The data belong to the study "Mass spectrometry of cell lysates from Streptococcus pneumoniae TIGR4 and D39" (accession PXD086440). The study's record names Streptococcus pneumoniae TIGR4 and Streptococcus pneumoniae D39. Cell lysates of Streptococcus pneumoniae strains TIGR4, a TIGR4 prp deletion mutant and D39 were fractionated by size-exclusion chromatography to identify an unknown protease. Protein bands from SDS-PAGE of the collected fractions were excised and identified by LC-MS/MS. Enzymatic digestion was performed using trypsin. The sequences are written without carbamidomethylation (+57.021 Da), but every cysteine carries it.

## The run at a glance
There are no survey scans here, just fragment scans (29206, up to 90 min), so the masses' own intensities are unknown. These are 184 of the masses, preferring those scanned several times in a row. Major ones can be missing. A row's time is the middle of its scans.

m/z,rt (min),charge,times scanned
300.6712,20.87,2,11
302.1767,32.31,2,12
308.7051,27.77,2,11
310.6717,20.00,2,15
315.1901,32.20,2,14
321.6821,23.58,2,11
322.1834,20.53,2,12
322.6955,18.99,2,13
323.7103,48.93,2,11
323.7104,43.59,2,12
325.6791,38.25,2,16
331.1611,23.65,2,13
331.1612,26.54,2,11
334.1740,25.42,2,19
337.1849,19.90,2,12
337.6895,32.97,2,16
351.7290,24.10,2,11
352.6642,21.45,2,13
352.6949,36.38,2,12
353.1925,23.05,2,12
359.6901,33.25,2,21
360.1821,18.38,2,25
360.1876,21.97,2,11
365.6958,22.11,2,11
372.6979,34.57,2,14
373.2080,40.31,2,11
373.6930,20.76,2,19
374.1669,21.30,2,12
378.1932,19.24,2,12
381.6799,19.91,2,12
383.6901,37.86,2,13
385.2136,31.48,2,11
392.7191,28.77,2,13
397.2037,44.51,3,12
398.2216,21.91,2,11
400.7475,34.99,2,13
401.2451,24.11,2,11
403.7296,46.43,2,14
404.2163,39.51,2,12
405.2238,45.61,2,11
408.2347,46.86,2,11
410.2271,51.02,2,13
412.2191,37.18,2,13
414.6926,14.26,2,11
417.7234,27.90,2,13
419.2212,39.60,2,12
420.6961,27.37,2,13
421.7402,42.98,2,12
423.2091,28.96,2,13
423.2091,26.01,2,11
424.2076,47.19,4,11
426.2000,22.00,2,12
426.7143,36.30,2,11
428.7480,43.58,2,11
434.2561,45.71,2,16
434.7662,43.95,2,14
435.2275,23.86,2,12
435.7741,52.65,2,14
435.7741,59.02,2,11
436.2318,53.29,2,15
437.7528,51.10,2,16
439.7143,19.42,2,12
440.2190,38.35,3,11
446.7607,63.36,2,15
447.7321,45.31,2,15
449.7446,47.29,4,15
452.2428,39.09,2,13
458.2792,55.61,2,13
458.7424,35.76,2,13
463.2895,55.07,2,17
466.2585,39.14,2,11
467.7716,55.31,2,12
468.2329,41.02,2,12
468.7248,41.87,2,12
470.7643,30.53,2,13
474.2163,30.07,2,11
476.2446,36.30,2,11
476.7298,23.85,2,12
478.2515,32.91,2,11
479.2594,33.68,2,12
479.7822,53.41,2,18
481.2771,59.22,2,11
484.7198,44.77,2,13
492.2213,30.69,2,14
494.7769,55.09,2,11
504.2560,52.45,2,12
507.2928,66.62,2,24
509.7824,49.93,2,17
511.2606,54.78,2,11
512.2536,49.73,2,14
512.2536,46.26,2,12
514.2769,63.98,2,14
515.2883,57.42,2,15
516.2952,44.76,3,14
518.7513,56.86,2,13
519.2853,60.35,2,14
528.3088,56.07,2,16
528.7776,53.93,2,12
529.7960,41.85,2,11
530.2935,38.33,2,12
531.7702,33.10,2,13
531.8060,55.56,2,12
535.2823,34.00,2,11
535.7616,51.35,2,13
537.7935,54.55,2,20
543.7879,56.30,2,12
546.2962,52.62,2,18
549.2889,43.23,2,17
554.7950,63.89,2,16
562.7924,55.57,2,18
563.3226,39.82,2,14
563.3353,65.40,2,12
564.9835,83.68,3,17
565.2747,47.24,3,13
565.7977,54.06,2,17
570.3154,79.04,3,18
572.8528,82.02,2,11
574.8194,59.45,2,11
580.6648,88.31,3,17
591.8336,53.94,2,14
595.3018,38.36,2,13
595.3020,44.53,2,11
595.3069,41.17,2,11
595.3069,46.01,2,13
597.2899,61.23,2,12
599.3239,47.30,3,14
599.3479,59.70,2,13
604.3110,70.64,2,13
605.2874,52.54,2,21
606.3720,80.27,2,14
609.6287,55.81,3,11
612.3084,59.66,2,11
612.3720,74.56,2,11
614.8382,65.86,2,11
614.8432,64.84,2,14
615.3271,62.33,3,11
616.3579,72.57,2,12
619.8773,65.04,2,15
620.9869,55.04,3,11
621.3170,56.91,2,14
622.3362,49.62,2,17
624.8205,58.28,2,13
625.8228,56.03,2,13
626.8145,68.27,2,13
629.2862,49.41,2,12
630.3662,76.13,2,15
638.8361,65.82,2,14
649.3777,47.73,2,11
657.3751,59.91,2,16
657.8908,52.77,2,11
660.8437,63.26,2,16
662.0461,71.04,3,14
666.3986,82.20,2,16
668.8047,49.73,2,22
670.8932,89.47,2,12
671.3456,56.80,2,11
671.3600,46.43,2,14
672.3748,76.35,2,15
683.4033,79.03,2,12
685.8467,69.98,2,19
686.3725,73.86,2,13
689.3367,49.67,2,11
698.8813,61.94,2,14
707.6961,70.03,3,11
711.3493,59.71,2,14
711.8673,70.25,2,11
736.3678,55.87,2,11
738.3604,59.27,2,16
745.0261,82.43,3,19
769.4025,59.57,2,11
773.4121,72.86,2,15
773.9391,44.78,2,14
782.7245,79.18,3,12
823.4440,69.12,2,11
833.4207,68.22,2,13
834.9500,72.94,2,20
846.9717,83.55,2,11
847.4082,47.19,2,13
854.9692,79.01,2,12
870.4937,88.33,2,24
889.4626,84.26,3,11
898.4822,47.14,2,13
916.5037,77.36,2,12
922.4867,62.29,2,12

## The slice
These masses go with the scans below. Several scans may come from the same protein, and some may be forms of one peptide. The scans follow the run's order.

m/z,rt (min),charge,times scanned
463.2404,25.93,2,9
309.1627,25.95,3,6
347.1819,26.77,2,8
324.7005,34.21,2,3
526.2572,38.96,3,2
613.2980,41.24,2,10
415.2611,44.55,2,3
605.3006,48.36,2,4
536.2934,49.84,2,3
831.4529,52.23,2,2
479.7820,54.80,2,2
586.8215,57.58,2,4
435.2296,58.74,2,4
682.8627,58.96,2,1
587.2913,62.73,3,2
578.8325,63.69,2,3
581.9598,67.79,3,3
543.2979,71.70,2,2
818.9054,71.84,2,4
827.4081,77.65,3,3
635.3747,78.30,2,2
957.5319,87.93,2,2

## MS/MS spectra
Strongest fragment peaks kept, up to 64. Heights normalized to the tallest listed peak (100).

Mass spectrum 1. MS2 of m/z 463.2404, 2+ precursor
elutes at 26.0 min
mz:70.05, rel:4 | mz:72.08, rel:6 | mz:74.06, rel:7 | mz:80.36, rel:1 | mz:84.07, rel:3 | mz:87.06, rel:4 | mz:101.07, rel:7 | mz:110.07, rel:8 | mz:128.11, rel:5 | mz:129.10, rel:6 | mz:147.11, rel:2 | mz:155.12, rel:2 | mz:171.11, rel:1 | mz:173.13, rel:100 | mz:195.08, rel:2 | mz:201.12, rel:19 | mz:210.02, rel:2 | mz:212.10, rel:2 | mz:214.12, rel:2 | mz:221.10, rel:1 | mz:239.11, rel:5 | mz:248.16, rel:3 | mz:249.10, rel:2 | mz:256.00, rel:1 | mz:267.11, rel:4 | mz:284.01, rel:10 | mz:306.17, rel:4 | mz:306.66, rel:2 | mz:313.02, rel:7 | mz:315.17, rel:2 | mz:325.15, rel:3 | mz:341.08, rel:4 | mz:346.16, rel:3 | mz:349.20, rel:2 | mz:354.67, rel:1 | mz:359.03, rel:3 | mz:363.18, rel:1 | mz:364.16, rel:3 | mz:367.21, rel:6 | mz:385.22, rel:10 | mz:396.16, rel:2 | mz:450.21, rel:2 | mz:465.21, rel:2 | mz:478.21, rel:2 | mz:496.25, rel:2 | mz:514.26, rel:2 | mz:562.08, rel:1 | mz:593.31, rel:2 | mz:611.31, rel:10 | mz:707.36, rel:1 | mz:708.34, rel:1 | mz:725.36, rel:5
Sequence: TVNPEHTK [confident]
Protein: UDP-glucose 4-epimerase (cap4J, A0A0H2UNF8)
Assigned peaks: 72.08 = imm(V), 74.06 = a1, 87.06 = imm(N), 110.07 = imm(H), 129.10 = y1-H2O, 147.11 = y1, 173.13 = a2, 201.12 = b2, 212.10 = int. NP, 214.12 = int. VN, 221.10 = int. HT-H2O, 239.11 = int. HT, 248.16 = y2, 249.10 = int. EH-H2O, 267.11 = int. EH, 306.17 = y5++, 315.17 = b3, 354.67 = y6-NH3++, 363.18 = y6++, 367.21 = y3-H2O, 385.22 = y3, 496.25 = y4-H2O, 514.26 = y4, 593.31 = y5-H2O, 611.31 = y5, 725.36 = y6

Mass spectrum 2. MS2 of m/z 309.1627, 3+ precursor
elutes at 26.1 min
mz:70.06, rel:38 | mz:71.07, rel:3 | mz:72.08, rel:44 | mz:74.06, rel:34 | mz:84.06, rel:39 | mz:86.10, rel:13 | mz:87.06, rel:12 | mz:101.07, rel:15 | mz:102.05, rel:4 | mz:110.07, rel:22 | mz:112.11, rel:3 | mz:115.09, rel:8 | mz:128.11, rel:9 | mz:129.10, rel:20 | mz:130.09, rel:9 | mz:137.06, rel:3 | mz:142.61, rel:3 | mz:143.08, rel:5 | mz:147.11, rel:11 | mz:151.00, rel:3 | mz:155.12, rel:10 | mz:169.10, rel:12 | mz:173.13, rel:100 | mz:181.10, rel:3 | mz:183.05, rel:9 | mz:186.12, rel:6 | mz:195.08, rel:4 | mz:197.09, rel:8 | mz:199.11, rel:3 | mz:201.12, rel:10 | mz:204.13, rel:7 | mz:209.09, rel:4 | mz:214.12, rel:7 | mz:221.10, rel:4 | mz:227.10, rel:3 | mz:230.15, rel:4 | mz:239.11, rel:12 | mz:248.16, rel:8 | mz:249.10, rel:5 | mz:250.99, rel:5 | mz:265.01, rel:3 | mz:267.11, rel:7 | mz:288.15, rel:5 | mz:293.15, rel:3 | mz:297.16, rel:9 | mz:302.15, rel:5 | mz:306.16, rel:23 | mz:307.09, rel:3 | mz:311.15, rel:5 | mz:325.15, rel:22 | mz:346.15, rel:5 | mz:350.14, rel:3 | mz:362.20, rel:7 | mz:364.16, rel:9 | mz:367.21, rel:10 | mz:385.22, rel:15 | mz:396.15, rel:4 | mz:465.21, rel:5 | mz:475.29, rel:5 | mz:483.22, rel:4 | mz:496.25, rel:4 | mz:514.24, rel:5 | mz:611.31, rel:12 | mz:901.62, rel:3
The same neutral mass as scan 1, in a different charge state and at about the same time. The peaks in common include that scan's b2, y1, y2, y3, y5 and y5++.
Sequence: TVNPEHTK [confident]
Protein: UDP-glucose 4-epimerase (cap4J, A0A0H2UNF8)
Assigned peaks: 72.08 = imm(V), 74.06 = y1++, 87.06 = imm(N), 102.05 = imm(E), 110.07 = imm(H), 129.10 = y1-H2O, 130.09 = y1-NH3, 147.11 = y1, 173.13 = a2, 186.12 = int. VN-CO, 199.11 = int. PE-CO, 201.12 = b2, 214.12 = int. VN, 221.10 = int. HT-H2O, 227.10 = int. PE, 230.15 = y2-H2O, 239.11 = int. HT, 248.16 = y2, 249.10 = int. EH-H2O, 267.11 = int. EH, 297.16 = b3-H2O, 306.16 = y5++, 346.15 = int. PEH-H2O, 364.16 = int. PEH, 367.21 = y3-H2O, 385.22 = y3, 465.21 = int. PEHT, 496.25 = y4-H2O, 611.31 = y5

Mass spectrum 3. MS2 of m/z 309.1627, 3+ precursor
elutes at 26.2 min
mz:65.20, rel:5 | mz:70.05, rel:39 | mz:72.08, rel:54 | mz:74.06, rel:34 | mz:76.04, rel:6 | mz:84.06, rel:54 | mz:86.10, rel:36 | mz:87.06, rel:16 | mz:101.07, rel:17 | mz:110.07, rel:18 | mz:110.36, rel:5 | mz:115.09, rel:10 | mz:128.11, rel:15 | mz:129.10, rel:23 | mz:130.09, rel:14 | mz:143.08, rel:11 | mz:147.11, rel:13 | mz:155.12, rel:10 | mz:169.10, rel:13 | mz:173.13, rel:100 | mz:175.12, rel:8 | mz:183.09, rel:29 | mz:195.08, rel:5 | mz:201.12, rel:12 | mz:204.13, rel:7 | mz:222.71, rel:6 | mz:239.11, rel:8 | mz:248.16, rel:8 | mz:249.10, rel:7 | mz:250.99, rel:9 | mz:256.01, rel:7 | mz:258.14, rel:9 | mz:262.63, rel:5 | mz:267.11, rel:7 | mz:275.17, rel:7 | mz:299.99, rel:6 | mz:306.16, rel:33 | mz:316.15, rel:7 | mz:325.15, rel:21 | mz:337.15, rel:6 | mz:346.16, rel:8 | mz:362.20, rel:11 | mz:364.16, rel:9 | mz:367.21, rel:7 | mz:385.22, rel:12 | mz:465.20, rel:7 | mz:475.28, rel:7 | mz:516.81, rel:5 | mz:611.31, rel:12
The same precursor as scan 2 and at about the same time. Shared peaks include that scan's b2, y1, y1++, y2, y3, y5 and y5++.
Sequence: TVNPEHTK [confident]
Protein: UDP-glucose 4-epimerase (cap4J, A0A0H2UNF8)
Assigned peaks: 72.08 = imm(V), 74.06 = y1++, 87.06 = imm(N), 110.07 = imm(H), 129.10 = y1-H2O, 130.09 = y1-NH3, 147.11 = y1, 173.13 = a2, 201.12 = b2, 239.11 = int. HT, 248.16 = y2, 306.16 = y5++, 367.21 = y3-H2O, 385.22 = y3, 611.31 = y5

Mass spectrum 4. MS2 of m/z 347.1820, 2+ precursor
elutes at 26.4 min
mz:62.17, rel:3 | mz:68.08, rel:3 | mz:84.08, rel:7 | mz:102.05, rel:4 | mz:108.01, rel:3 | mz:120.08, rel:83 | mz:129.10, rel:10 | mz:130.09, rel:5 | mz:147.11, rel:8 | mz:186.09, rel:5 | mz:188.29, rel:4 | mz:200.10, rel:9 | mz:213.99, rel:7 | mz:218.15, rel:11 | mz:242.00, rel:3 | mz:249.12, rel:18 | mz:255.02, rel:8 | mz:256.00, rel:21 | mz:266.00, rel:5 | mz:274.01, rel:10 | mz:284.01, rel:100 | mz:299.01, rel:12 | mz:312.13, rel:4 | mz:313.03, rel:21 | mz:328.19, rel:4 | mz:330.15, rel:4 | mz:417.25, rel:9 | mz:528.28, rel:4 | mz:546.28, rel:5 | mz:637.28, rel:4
Sequence: unidentified

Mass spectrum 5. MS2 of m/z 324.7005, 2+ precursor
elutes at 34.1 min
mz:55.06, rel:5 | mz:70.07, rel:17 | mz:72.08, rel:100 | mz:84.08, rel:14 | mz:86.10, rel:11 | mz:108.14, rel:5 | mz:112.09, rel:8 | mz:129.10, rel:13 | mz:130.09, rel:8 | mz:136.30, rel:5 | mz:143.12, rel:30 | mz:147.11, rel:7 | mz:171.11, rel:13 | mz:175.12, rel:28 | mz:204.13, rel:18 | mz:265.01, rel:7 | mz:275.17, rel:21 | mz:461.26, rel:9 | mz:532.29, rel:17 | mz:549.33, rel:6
Sequence: none found

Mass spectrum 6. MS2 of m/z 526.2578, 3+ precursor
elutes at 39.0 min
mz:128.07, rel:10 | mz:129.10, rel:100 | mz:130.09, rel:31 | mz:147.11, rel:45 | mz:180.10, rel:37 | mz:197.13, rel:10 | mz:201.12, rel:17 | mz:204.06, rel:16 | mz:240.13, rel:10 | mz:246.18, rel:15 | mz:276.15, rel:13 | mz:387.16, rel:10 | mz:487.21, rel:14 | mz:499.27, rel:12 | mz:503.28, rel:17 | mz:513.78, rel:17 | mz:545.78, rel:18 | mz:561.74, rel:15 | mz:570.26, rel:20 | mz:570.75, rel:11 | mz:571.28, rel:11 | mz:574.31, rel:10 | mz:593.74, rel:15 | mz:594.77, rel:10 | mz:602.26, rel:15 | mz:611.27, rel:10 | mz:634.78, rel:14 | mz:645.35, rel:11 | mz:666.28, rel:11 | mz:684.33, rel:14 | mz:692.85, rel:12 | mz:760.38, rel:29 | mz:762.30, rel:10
Sequence: KQDDM(ox)RHEFQVK [probable]
Protein: UDP-glucose 4-epimerase (cap4J, A0A0H2UNF8)
Assigned peaks: 129.10 = y1-H2O, 130.09 = y1-NH3, 147.11 = y1, 240.13 = b2-NH3, 246.18 = y2, 387.16 = b6-NH3++, 487.21 = b4, 545.78 = y8++, 593.74 = b9-NH3++, 594.77 = y9-NH3++, 602.26 = b9++, 666.28 = b10++

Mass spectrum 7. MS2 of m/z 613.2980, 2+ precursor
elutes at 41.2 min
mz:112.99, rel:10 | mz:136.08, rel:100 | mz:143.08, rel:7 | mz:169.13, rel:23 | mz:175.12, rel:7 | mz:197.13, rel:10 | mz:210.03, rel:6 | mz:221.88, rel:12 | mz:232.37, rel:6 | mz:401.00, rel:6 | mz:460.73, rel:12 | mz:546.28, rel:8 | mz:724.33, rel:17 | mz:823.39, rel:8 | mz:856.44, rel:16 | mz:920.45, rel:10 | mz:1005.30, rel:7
Sequence: AAYPVNAM(ox)GTSK [probable]
Protein: UDP-glucose 4-epimerase (cap4J, A0A0H2UNF8)
Assigned peaks: 136.08 = imm(Y), 143.08 = b2, 169.13 = int. PV-CO, 197.13 = int. PV, 460.73 = y9++, 724.33 = y7, 823.39 = y8, 920.45 = y9

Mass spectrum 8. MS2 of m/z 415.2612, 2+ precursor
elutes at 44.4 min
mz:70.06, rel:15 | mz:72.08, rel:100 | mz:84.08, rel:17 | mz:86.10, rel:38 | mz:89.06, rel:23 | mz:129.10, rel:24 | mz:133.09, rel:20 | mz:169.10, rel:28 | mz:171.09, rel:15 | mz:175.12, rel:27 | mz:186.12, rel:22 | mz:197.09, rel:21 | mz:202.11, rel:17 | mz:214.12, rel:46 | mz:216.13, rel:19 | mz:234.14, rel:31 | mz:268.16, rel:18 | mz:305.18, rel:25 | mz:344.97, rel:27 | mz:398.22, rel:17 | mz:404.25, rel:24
Sequence: VNVLVASK [confident]
Protein: Alanine--tRNA ligase (alaS, Q04JW5)
Assigned peaks: 72.08 = imm(V), 84.08 = imm(K-NH3), 86.10 = imm(L/I), 129.10 = y1-H2O, 186.12 = a2, 197.09 = b2-NH3, 214.12 = b2, 234.14 = y2, 305.18 = y3, 404.25 = y4

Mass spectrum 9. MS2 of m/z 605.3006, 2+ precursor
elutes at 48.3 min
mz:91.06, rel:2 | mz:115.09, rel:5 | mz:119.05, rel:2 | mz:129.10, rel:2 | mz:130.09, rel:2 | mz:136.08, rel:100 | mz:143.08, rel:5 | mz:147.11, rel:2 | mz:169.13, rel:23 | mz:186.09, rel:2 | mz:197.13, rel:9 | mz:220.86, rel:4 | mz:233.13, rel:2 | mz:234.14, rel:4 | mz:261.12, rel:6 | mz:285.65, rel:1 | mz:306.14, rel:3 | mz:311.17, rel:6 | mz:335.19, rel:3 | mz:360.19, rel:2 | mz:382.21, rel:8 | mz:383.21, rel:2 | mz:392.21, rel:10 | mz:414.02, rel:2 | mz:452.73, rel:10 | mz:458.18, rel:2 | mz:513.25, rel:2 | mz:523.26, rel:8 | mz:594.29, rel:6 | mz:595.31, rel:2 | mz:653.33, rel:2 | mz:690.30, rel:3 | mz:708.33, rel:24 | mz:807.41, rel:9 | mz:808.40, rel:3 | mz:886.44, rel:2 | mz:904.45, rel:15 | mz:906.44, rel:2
Compared with scan 7, this peptide measures about 15.99 Da lighter. The peaks in common include that scan's b2. Moved by the same mass, divided by the ion's charge: scan 7's y7 to 708.33, y8 to 807.41, y9 to 904.45, y9++ to 452.73.
Sequence: AAYPVNAMGTSK [confident]
Protein: UDP-glucose 4-epimerase (cap4J, A0A0H2UNF8)
Assigned peaks: 115.09 = a2, 129.10 = y1-H2O, 130.09 = y1-NH3, 136.08 = imm(Y), 143.08 = b2, 147.11 = y1, 169.13 = int. PV-CO, 186.09 = int. NA, 197.13 = int. PV, 233.13 = int. YP-CO, 234.14 = y2, 261.12 = int. YP, 306.14 = b3, 311.17 = int. PVN, 335.19 = y3, 360.19 = int. YPV, 392.21 = y4, 452.73 = y9++, 513.25 = int. PVNAM, 523.26 = y5, 594.29 = y6, 708.33 = y7, 807.41 = y8, 886.44 = y9-H2O, 904.45 = y9

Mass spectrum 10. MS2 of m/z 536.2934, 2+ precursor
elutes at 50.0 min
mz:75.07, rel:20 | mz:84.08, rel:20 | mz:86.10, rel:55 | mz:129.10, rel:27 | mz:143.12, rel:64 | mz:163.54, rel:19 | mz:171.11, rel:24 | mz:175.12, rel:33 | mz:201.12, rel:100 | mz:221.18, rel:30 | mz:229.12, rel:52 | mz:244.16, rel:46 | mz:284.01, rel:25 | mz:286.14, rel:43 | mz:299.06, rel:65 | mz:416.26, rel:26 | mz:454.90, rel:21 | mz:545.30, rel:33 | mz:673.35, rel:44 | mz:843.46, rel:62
Sequence: VEGLQEQLR [confident]
Protein: Alanine--tRNA ligase (alaS, Q04JW5)
Assigned peaks: 86.10 = imm(L/I), 143.12 = int. GL-CO, 171.11 = int. GL, 175.12 = y1, 201.12 = a2, 229.12 = b2, 286.14 = b3, 416.26 = y3, 545.30 = y4, 673.35 = y5, 843.46 = y7

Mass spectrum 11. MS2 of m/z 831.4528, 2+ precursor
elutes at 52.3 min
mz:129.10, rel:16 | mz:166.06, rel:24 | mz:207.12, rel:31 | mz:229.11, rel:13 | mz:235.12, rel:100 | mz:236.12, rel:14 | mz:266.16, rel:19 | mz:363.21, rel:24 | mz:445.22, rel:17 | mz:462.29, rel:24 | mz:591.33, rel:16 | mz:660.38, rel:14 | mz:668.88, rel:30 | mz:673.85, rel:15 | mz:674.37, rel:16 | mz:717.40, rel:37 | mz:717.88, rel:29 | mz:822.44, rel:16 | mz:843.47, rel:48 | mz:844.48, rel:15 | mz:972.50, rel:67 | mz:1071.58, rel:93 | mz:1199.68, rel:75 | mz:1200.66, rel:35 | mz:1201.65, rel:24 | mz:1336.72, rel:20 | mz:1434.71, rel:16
Sequence: EVPHKVEGLQEQLR [probable]
Protein: Alanine--tRNA ligase (alaS, Q04JW5)
Assigned peaks: 207.12 = int. PH-CO, 235.12 = int. PH, 266.16 = int. HK, 363.21 = int. PHK, 445.22 = b4-H2O, 591.33 = b5, 668.88 = y11++, 717.40 = y12++, 822.44 = precursor-H2O++, 843.47 = y7, 972.50 = y8, 1071.58 = y9, 1199.68 = y10, 1336.72 = y11

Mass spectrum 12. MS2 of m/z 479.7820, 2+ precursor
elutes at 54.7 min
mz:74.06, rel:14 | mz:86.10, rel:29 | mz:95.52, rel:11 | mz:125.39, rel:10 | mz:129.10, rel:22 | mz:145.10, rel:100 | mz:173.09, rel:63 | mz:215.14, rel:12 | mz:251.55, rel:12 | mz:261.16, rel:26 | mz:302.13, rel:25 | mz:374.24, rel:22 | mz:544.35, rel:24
Sequence: TAEIGILNK [confident]
Protein: Uncharacterized protein (SP_1145, A0A0H2UQ82)
Assigned peaks: 74.06 = a1, 86.10 = imm(L/I), 129.10 = y1-H2O, 145.10 = a2, 173.09 = b2, 261.16 = y2, 302.13 = b3, 374.24 = y3, 544.35 = y5

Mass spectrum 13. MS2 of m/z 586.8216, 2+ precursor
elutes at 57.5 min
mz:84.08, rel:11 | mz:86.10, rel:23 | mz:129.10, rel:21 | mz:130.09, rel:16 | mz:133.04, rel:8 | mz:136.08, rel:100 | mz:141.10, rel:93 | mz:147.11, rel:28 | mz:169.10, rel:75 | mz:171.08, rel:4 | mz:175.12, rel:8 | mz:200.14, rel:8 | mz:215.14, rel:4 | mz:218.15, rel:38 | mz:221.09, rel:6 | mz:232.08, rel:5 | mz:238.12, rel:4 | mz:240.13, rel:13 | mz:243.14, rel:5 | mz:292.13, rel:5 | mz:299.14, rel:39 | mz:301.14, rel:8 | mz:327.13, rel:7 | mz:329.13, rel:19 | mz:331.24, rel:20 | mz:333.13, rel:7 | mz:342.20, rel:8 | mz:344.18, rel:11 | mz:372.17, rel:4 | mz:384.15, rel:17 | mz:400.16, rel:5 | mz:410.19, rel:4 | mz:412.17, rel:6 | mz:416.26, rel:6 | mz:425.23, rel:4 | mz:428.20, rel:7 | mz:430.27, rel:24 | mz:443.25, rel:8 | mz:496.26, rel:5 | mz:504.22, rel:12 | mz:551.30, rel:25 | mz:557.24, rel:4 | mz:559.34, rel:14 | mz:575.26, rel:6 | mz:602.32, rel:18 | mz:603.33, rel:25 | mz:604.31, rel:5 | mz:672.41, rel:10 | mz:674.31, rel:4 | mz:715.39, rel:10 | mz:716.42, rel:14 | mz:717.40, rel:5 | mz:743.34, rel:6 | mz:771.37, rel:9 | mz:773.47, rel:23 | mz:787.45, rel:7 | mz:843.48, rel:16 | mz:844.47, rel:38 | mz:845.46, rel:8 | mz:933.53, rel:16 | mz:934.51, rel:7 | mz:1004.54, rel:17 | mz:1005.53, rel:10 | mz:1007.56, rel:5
Sequence: APACTIEVLAK [confident]
Protein: UDP-glucose 4-epimerase (cap4J, A0A0H2UNF8)
Assigned peaks: 84.08 = imm(K-NH3), 86.10 = imm(L/I), 129.10 = y1-H2O, 130.09 = y1-NH3, 133.04 = imm(C(cam)), 141.10 = a2, 147.11 = y1, 169.10 = b2, 200.14 = y2-H2O, 218.15 = y2, 232.08 = int. AC, 240.13 = b3, 329.13 = int. PAC, 331.24 = y3, 342.20 = int. IEV, 344.18 = int. TIE, 372.17 = a4, 400.16 = b4, 443.25 = int. TIEV, 551.30 = y10++, 559.34 = y5, 743.34 = b7, 773.47 = y7, 1004.54 = y9

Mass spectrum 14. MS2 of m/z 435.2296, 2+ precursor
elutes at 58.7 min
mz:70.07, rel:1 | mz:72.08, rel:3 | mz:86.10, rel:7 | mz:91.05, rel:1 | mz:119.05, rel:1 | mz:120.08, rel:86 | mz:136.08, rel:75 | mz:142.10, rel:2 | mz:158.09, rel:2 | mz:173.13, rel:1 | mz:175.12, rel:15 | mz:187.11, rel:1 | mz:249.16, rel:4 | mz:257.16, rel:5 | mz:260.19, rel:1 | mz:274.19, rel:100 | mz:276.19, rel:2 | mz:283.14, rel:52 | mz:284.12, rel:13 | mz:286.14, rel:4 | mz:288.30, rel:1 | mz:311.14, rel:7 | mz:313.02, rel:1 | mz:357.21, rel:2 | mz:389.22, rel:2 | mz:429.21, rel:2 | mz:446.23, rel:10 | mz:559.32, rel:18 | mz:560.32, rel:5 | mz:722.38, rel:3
Sequence: FYLGDVR [confident]
Protein: UDP-glucose 4-epimerase (cap4J, A0A0H2UNF8)
Assigned peaks: 72.08 = imm(V), 86.10 = imm(L/I), 120.08 = imm(F), 136.08 = imm(Y), 158.09 = y1-NH3, 175.12 = y1, 257.16 = y2-NH3, 274.19 = y2, 283.14 = a2, 286.14 = int. LGD, 311.14 = b2, 389.22 = y3, 429.21 = y4-NH3, 446.23 = y4, 559.32 = y5, 722.38 = y6

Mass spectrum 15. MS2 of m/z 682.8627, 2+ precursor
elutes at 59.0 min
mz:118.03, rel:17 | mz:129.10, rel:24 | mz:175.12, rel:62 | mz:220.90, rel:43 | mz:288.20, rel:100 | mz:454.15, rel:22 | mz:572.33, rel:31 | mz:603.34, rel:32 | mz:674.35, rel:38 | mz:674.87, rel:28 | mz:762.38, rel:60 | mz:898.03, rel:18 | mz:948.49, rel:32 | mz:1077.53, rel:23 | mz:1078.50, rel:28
Sequence: RFLETDVSEIR [probable]
Protein: UDP-glucose 4-epimerase (cap4J, A0A0H2UNF8)
Assigned peaks: 175.12 = y1, 288.20 = y2, 603.34 = y5, 674.35 = precursor-NH3++, 762.38 = b6, 948.49 = b8, 1077.53 = b9

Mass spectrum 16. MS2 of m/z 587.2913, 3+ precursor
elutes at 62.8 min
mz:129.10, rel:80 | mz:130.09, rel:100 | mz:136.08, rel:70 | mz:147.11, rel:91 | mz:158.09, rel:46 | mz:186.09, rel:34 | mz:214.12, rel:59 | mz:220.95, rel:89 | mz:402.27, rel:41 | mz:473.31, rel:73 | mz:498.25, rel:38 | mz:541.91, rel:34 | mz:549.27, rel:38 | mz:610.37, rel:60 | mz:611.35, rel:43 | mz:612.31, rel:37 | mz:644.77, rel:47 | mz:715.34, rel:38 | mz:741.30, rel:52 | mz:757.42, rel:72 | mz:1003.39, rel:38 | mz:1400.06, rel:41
Sequence: NAM(ox)HGVDYVFHAAALK [probable]
Protein: UDP-glucose 4-epimerase (cap4J, A0A0H2UNF8)
Assigned peaks: 129.10 = y1-H2O, 130.09 = y1-NH3, 136.08 = imm(Y), 147.11 = y1, 158.09 = a2, 186.09 = b2, 214.12 = int. AAA, 402.27 = y4, 473.31 = y5, 610.37 = y6, 741.30 = b7, 757.42 = y7

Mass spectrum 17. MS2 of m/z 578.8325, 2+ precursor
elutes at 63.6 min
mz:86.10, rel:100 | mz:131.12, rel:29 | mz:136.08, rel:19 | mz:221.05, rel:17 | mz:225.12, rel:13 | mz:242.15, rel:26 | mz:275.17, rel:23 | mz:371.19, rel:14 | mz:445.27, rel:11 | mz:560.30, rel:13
Sequence: IQELLDAVAGK [confident]
Protein: Alanine--tRNA ligase (alaS, Q04JW5)
Assigned peaks: 86.10 = imm(L/I), 225.12 = b2-NH3, 242.15 = b2, 275.17 = y3, 371.19 = b3, 445.27 = y5, 560.30 = y6

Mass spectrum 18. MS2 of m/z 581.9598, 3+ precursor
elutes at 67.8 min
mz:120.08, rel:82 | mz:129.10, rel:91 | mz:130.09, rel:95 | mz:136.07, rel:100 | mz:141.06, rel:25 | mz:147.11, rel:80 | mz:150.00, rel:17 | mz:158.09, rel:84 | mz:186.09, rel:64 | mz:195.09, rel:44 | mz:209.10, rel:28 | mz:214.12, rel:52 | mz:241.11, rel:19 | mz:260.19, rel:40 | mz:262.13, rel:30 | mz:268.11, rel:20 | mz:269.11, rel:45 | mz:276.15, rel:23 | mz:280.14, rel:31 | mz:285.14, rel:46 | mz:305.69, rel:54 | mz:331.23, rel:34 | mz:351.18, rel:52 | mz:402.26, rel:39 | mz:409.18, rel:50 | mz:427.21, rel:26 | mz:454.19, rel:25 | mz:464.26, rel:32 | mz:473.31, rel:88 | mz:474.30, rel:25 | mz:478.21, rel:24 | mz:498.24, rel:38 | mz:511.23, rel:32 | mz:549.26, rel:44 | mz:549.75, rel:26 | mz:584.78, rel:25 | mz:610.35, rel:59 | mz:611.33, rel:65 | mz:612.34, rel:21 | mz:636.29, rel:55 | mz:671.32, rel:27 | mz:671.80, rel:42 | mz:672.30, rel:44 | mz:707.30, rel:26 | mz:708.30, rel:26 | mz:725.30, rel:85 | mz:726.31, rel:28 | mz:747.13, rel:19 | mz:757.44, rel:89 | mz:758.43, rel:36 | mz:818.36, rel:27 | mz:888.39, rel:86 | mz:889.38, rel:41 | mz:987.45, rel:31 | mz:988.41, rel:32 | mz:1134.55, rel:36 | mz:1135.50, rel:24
Compared with scan 16, the neutral mass is about 15.99 Da lighter. The peaks in common include scan 16's b2, y1 and y5. Shifted by that mass: scan 16's b7 to 725.30.
Sequence: NAMHGVDYVFHAAALK [confident]
Protein: UDP-glucose 4-epimerase (cap4J, A0A0H2UNF8)
Assigned peaks: 120.08 = imm(F), 129.10 = y1-H2O, 130.09 = y1-NH3, 136.07 = imm(Y), 147.11 = y1, 158.09 = a2, 186.09 = b2, 195.09 = int. HG, 209.10 = int. HA, 214.12 = int. AAA, 241.11 = int. MH-CO, 260.19 = y2, 269.11 = int. MH, 280.14 = int. HAA, 285.14 = int. FH, 305.69 = y6++, 331.23 = y3, 351.18 = int. HAAA, 427.21 = int. FHAA, 454.19 = b4, 473.31 = y5, 636.29 = b11++, 671.80 = b12++, 672.30 = b12++ 13C, 707.30 = b7-H2O, 725.30 = b7, 757.44 = y7

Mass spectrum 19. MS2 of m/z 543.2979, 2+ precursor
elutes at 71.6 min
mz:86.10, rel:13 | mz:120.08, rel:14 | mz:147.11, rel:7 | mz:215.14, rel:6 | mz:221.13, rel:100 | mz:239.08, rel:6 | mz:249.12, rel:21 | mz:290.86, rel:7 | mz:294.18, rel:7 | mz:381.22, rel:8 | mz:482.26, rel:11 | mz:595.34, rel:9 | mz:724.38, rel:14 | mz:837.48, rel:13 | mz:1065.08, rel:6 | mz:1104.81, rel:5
Sequence: TFIELTSFK [confident]
Protein: Uncharacterized protein (SP_1145, A0A0H2UQ82)
Assigned peaks: 86.10 = imm(L/I), 120.08 = imm(F), 147.11 = y1, 215.14 = int. LT, 221.13 = a2, 249.12 = b2, 294.18 = y2, 381.22 = y3, 482.26 = y4, 595.34 = y5, 724.38 = y6, 837.48 = y7

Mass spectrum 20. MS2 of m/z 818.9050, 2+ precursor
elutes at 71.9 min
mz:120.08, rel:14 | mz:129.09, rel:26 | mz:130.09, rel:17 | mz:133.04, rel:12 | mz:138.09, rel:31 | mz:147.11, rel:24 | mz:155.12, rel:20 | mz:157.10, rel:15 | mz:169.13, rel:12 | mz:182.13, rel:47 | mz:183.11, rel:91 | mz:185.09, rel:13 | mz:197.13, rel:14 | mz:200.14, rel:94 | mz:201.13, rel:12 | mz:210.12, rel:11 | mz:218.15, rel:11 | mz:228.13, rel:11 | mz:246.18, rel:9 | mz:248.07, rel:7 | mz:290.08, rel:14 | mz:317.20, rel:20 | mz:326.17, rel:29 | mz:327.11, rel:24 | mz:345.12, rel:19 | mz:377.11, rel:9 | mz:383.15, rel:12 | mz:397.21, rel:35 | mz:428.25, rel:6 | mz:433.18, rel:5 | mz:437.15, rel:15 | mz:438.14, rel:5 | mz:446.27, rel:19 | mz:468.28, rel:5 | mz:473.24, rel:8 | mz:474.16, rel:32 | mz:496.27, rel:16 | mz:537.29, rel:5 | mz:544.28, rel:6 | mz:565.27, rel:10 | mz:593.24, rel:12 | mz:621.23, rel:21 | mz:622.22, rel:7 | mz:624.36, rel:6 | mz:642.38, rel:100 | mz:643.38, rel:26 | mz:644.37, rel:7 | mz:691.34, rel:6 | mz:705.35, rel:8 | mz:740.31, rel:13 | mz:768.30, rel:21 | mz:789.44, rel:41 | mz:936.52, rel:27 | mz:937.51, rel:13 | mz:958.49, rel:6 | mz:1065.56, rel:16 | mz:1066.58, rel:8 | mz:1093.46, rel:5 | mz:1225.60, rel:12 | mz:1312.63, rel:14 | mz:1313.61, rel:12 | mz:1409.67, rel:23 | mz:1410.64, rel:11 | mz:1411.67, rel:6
Sequence: QVPSCEFFPVEAVK [confident]
Protein: UDP-glucose 4-epimerase (cap4J, A0A0H2UNF8)
Assigned peaks: 120.08 = imm(F), 130.09 = y1-NH3, 133.04 = imm(C(cam)), 147.11 = y1, 200.14 = a2, 210.12 = b2-H2O, 228.13 = b2, 246.18 = y2, 326.17 = int. PVE, 327.11 = int. PSC-H2O, 345.12 = int. PSC, 377.11 = int. SCE, 397.21 = int. PVEA, 428.25 = y4-H2O, 437.15 = int. CEF, 473.24 = int. FPVE, 496.27 = int. PVEAV, 621.23 = int. PSCEF, 624.36 = y6-H2O, 642.38 = y6, 705.35 = y12++, 768.30 = int. PSCEFF, 789.44 = y7, 936.52 = y8, 1065.56 = y9, 1225.60 = y10, 1312.63 = y11, 1409.67 = y12

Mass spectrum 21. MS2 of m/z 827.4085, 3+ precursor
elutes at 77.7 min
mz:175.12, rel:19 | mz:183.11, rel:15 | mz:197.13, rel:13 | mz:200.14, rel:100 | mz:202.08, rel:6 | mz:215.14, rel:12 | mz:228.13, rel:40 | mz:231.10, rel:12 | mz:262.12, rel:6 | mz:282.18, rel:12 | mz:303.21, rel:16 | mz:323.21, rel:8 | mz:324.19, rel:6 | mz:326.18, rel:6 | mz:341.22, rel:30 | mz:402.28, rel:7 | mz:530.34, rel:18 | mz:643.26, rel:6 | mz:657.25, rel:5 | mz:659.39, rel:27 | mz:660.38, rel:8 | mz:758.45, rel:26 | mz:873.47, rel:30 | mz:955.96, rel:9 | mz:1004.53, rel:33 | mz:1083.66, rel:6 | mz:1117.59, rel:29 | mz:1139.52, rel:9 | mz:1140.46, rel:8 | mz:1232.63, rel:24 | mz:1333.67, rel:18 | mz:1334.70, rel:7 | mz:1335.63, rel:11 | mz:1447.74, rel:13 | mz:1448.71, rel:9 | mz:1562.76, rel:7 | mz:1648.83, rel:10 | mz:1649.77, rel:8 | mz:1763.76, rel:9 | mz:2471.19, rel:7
Sequence: NLLTEFNSNNTDLMDVEQVKR [confident]
Protein: UDP-glucose 4-epimerase (cap4J, A0A0H2UNF8)
Assigned peaks: 175.12 = y1, 197.13 = int. LT-H2O, 200.14 = a2, 215.14 = int. LT, 228.13 = b2, 231.10 = int. TE, 303.21 = y2, 323.21 = b3-H2O, 324.19 = b3-NH3, 341.22 = b3, 402.28 = y3, 530.34 = y4, 659.39 = y5, 758.45 = y6, 873.47 = y7, 1004.53 = y8, 1117.59 = y9, 1232.63 = y10, 1333.67 = y11, 1447.74 = y12, 1648.83 = y14

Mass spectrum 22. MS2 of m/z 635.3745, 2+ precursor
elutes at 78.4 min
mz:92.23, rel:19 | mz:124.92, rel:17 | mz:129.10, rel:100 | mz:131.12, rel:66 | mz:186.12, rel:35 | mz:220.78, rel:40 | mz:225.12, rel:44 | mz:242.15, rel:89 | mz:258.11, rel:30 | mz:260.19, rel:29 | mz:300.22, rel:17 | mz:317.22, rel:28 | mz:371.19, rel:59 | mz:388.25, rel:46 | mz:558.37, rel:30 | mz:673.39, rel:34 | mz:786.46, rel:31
Compared with scan 17, the neutral mass is about 113.08 Da heavier. Recurring here: that scan's b2 and b3. Moved by the same mass: scan 17's y3 to 388.25 (y4 here), y5 to 558.37 (y6 here), y6 to 673.39 (y7 here).
Sequence: IQELLDAVAGKL [confident]
Protein: Alanine--tRNA ligase (alaS, Q04JW5)
Assigned peaks: 186.12 = int. GK, 225.12 = b2-NH3, 242.15 = b2, 258.11 = int. QE, 260.19 = y2, 317.22 = y3, 371.19 = b3, 388.25 = y4, 558.37 = y6, 673.39 = y7

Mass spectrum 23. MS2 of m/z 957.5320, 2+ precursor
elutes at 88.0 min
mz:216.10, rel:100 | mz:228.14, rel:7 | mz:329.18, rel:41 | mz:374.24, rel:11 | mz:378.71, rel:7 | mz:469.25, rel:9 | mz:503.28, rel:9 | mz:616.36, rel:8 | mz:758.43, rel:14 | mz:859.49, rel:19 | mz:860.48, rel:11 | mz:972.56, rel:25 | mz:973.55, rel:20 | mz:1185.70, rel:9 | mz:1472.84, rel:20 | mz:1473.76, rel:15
Sequence: TNILGTENVLTAAIEAGVK [confident]
Protein: UDP-glucose 4-epimerase (cap4J, A0A0H2UNF8)
Assigned peaks: 216.10 = b2, 329.18 = b3, 374.24 = y4, 503.28 = y5, 616.36 = y6, 758.43 = y8, 859.49 = y9, 972.56 = y10, 1185.70 = y12

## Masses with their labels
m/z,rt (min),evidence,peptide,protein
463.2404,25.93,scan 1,TVNPEHTK,cap4J
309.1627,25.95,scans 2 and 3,TVNPEHTK,cap4J
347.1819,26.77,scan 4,not assigned,-
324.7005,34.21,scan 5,not assigned,-
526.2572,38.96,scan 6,KQDDM(ox)RHEFQVK,cap4J
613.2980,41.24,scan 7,AAYPVNAM(ox)GTSK,cap4J
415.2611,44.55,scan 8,VNVLVASK,alaS
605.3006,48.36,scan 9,AAYPVNAMGTSK,cap4J
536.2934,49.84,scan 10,VEGLQEQLR,alaS
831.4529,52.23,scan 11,EVPHKVEGLQEQLR,alaS
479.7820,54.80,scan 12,TAEIGILNK,Uncharacterized protein (A0A0H2UQ82)
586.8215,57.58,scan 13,APACTIEVLAK,cap4J
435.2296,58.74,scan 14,FYLGDVR,cap4J
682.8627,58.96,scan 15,RFLETDVSEIR,cap4J
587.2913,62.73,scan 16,NAM(ox)HGVDYVFHAAALK,cap4J
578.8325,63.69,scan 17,IQELLDAVAGK,alaS
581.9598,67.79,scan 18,NAMHGVDYVFHAAALK,cap4J
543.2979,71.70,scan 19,TFIELTSFK,Uncharacterized protein (A0A0H2UQ82)
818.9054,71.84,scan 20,QVPSCEFFPVEAVK,cap4J
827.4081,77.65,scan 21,NLLTEFNSNNTDLMDVEQVKR,cap4J
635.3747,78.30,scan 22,IQELLDAVAGKL,alaS
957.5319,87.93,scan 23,TNILGTENVLTAAIEAGVK,cap4J

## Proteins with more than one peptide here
- Scans 1, 2, 3, 6, 7, 9, 13, 14, 15, 16, 18, 20, 21 and 23: 10 peptides of UDP-glucose 4-epimerase (cap4J, A0A0H2UNF8). These scans cover residues 25-35, 43-54, 64-70, 77-125, 135-146, 159-166, 234-244 and 310-330 of its 351 residues.
- Scans 8, 10, 11, 17 and 22: 5 peptides of Alanine--tRNA ligase (alaS, Q04JW5). These scans cover residues 731-744, 816-823 and 861-872 of its 872 residues.
- Scans 12 and 19: 2 peptides of Uncharacterized protein (SP_1145, A0A0H2UQ82). These scans cover residues 2-10 and 340-348 of its 396 residues.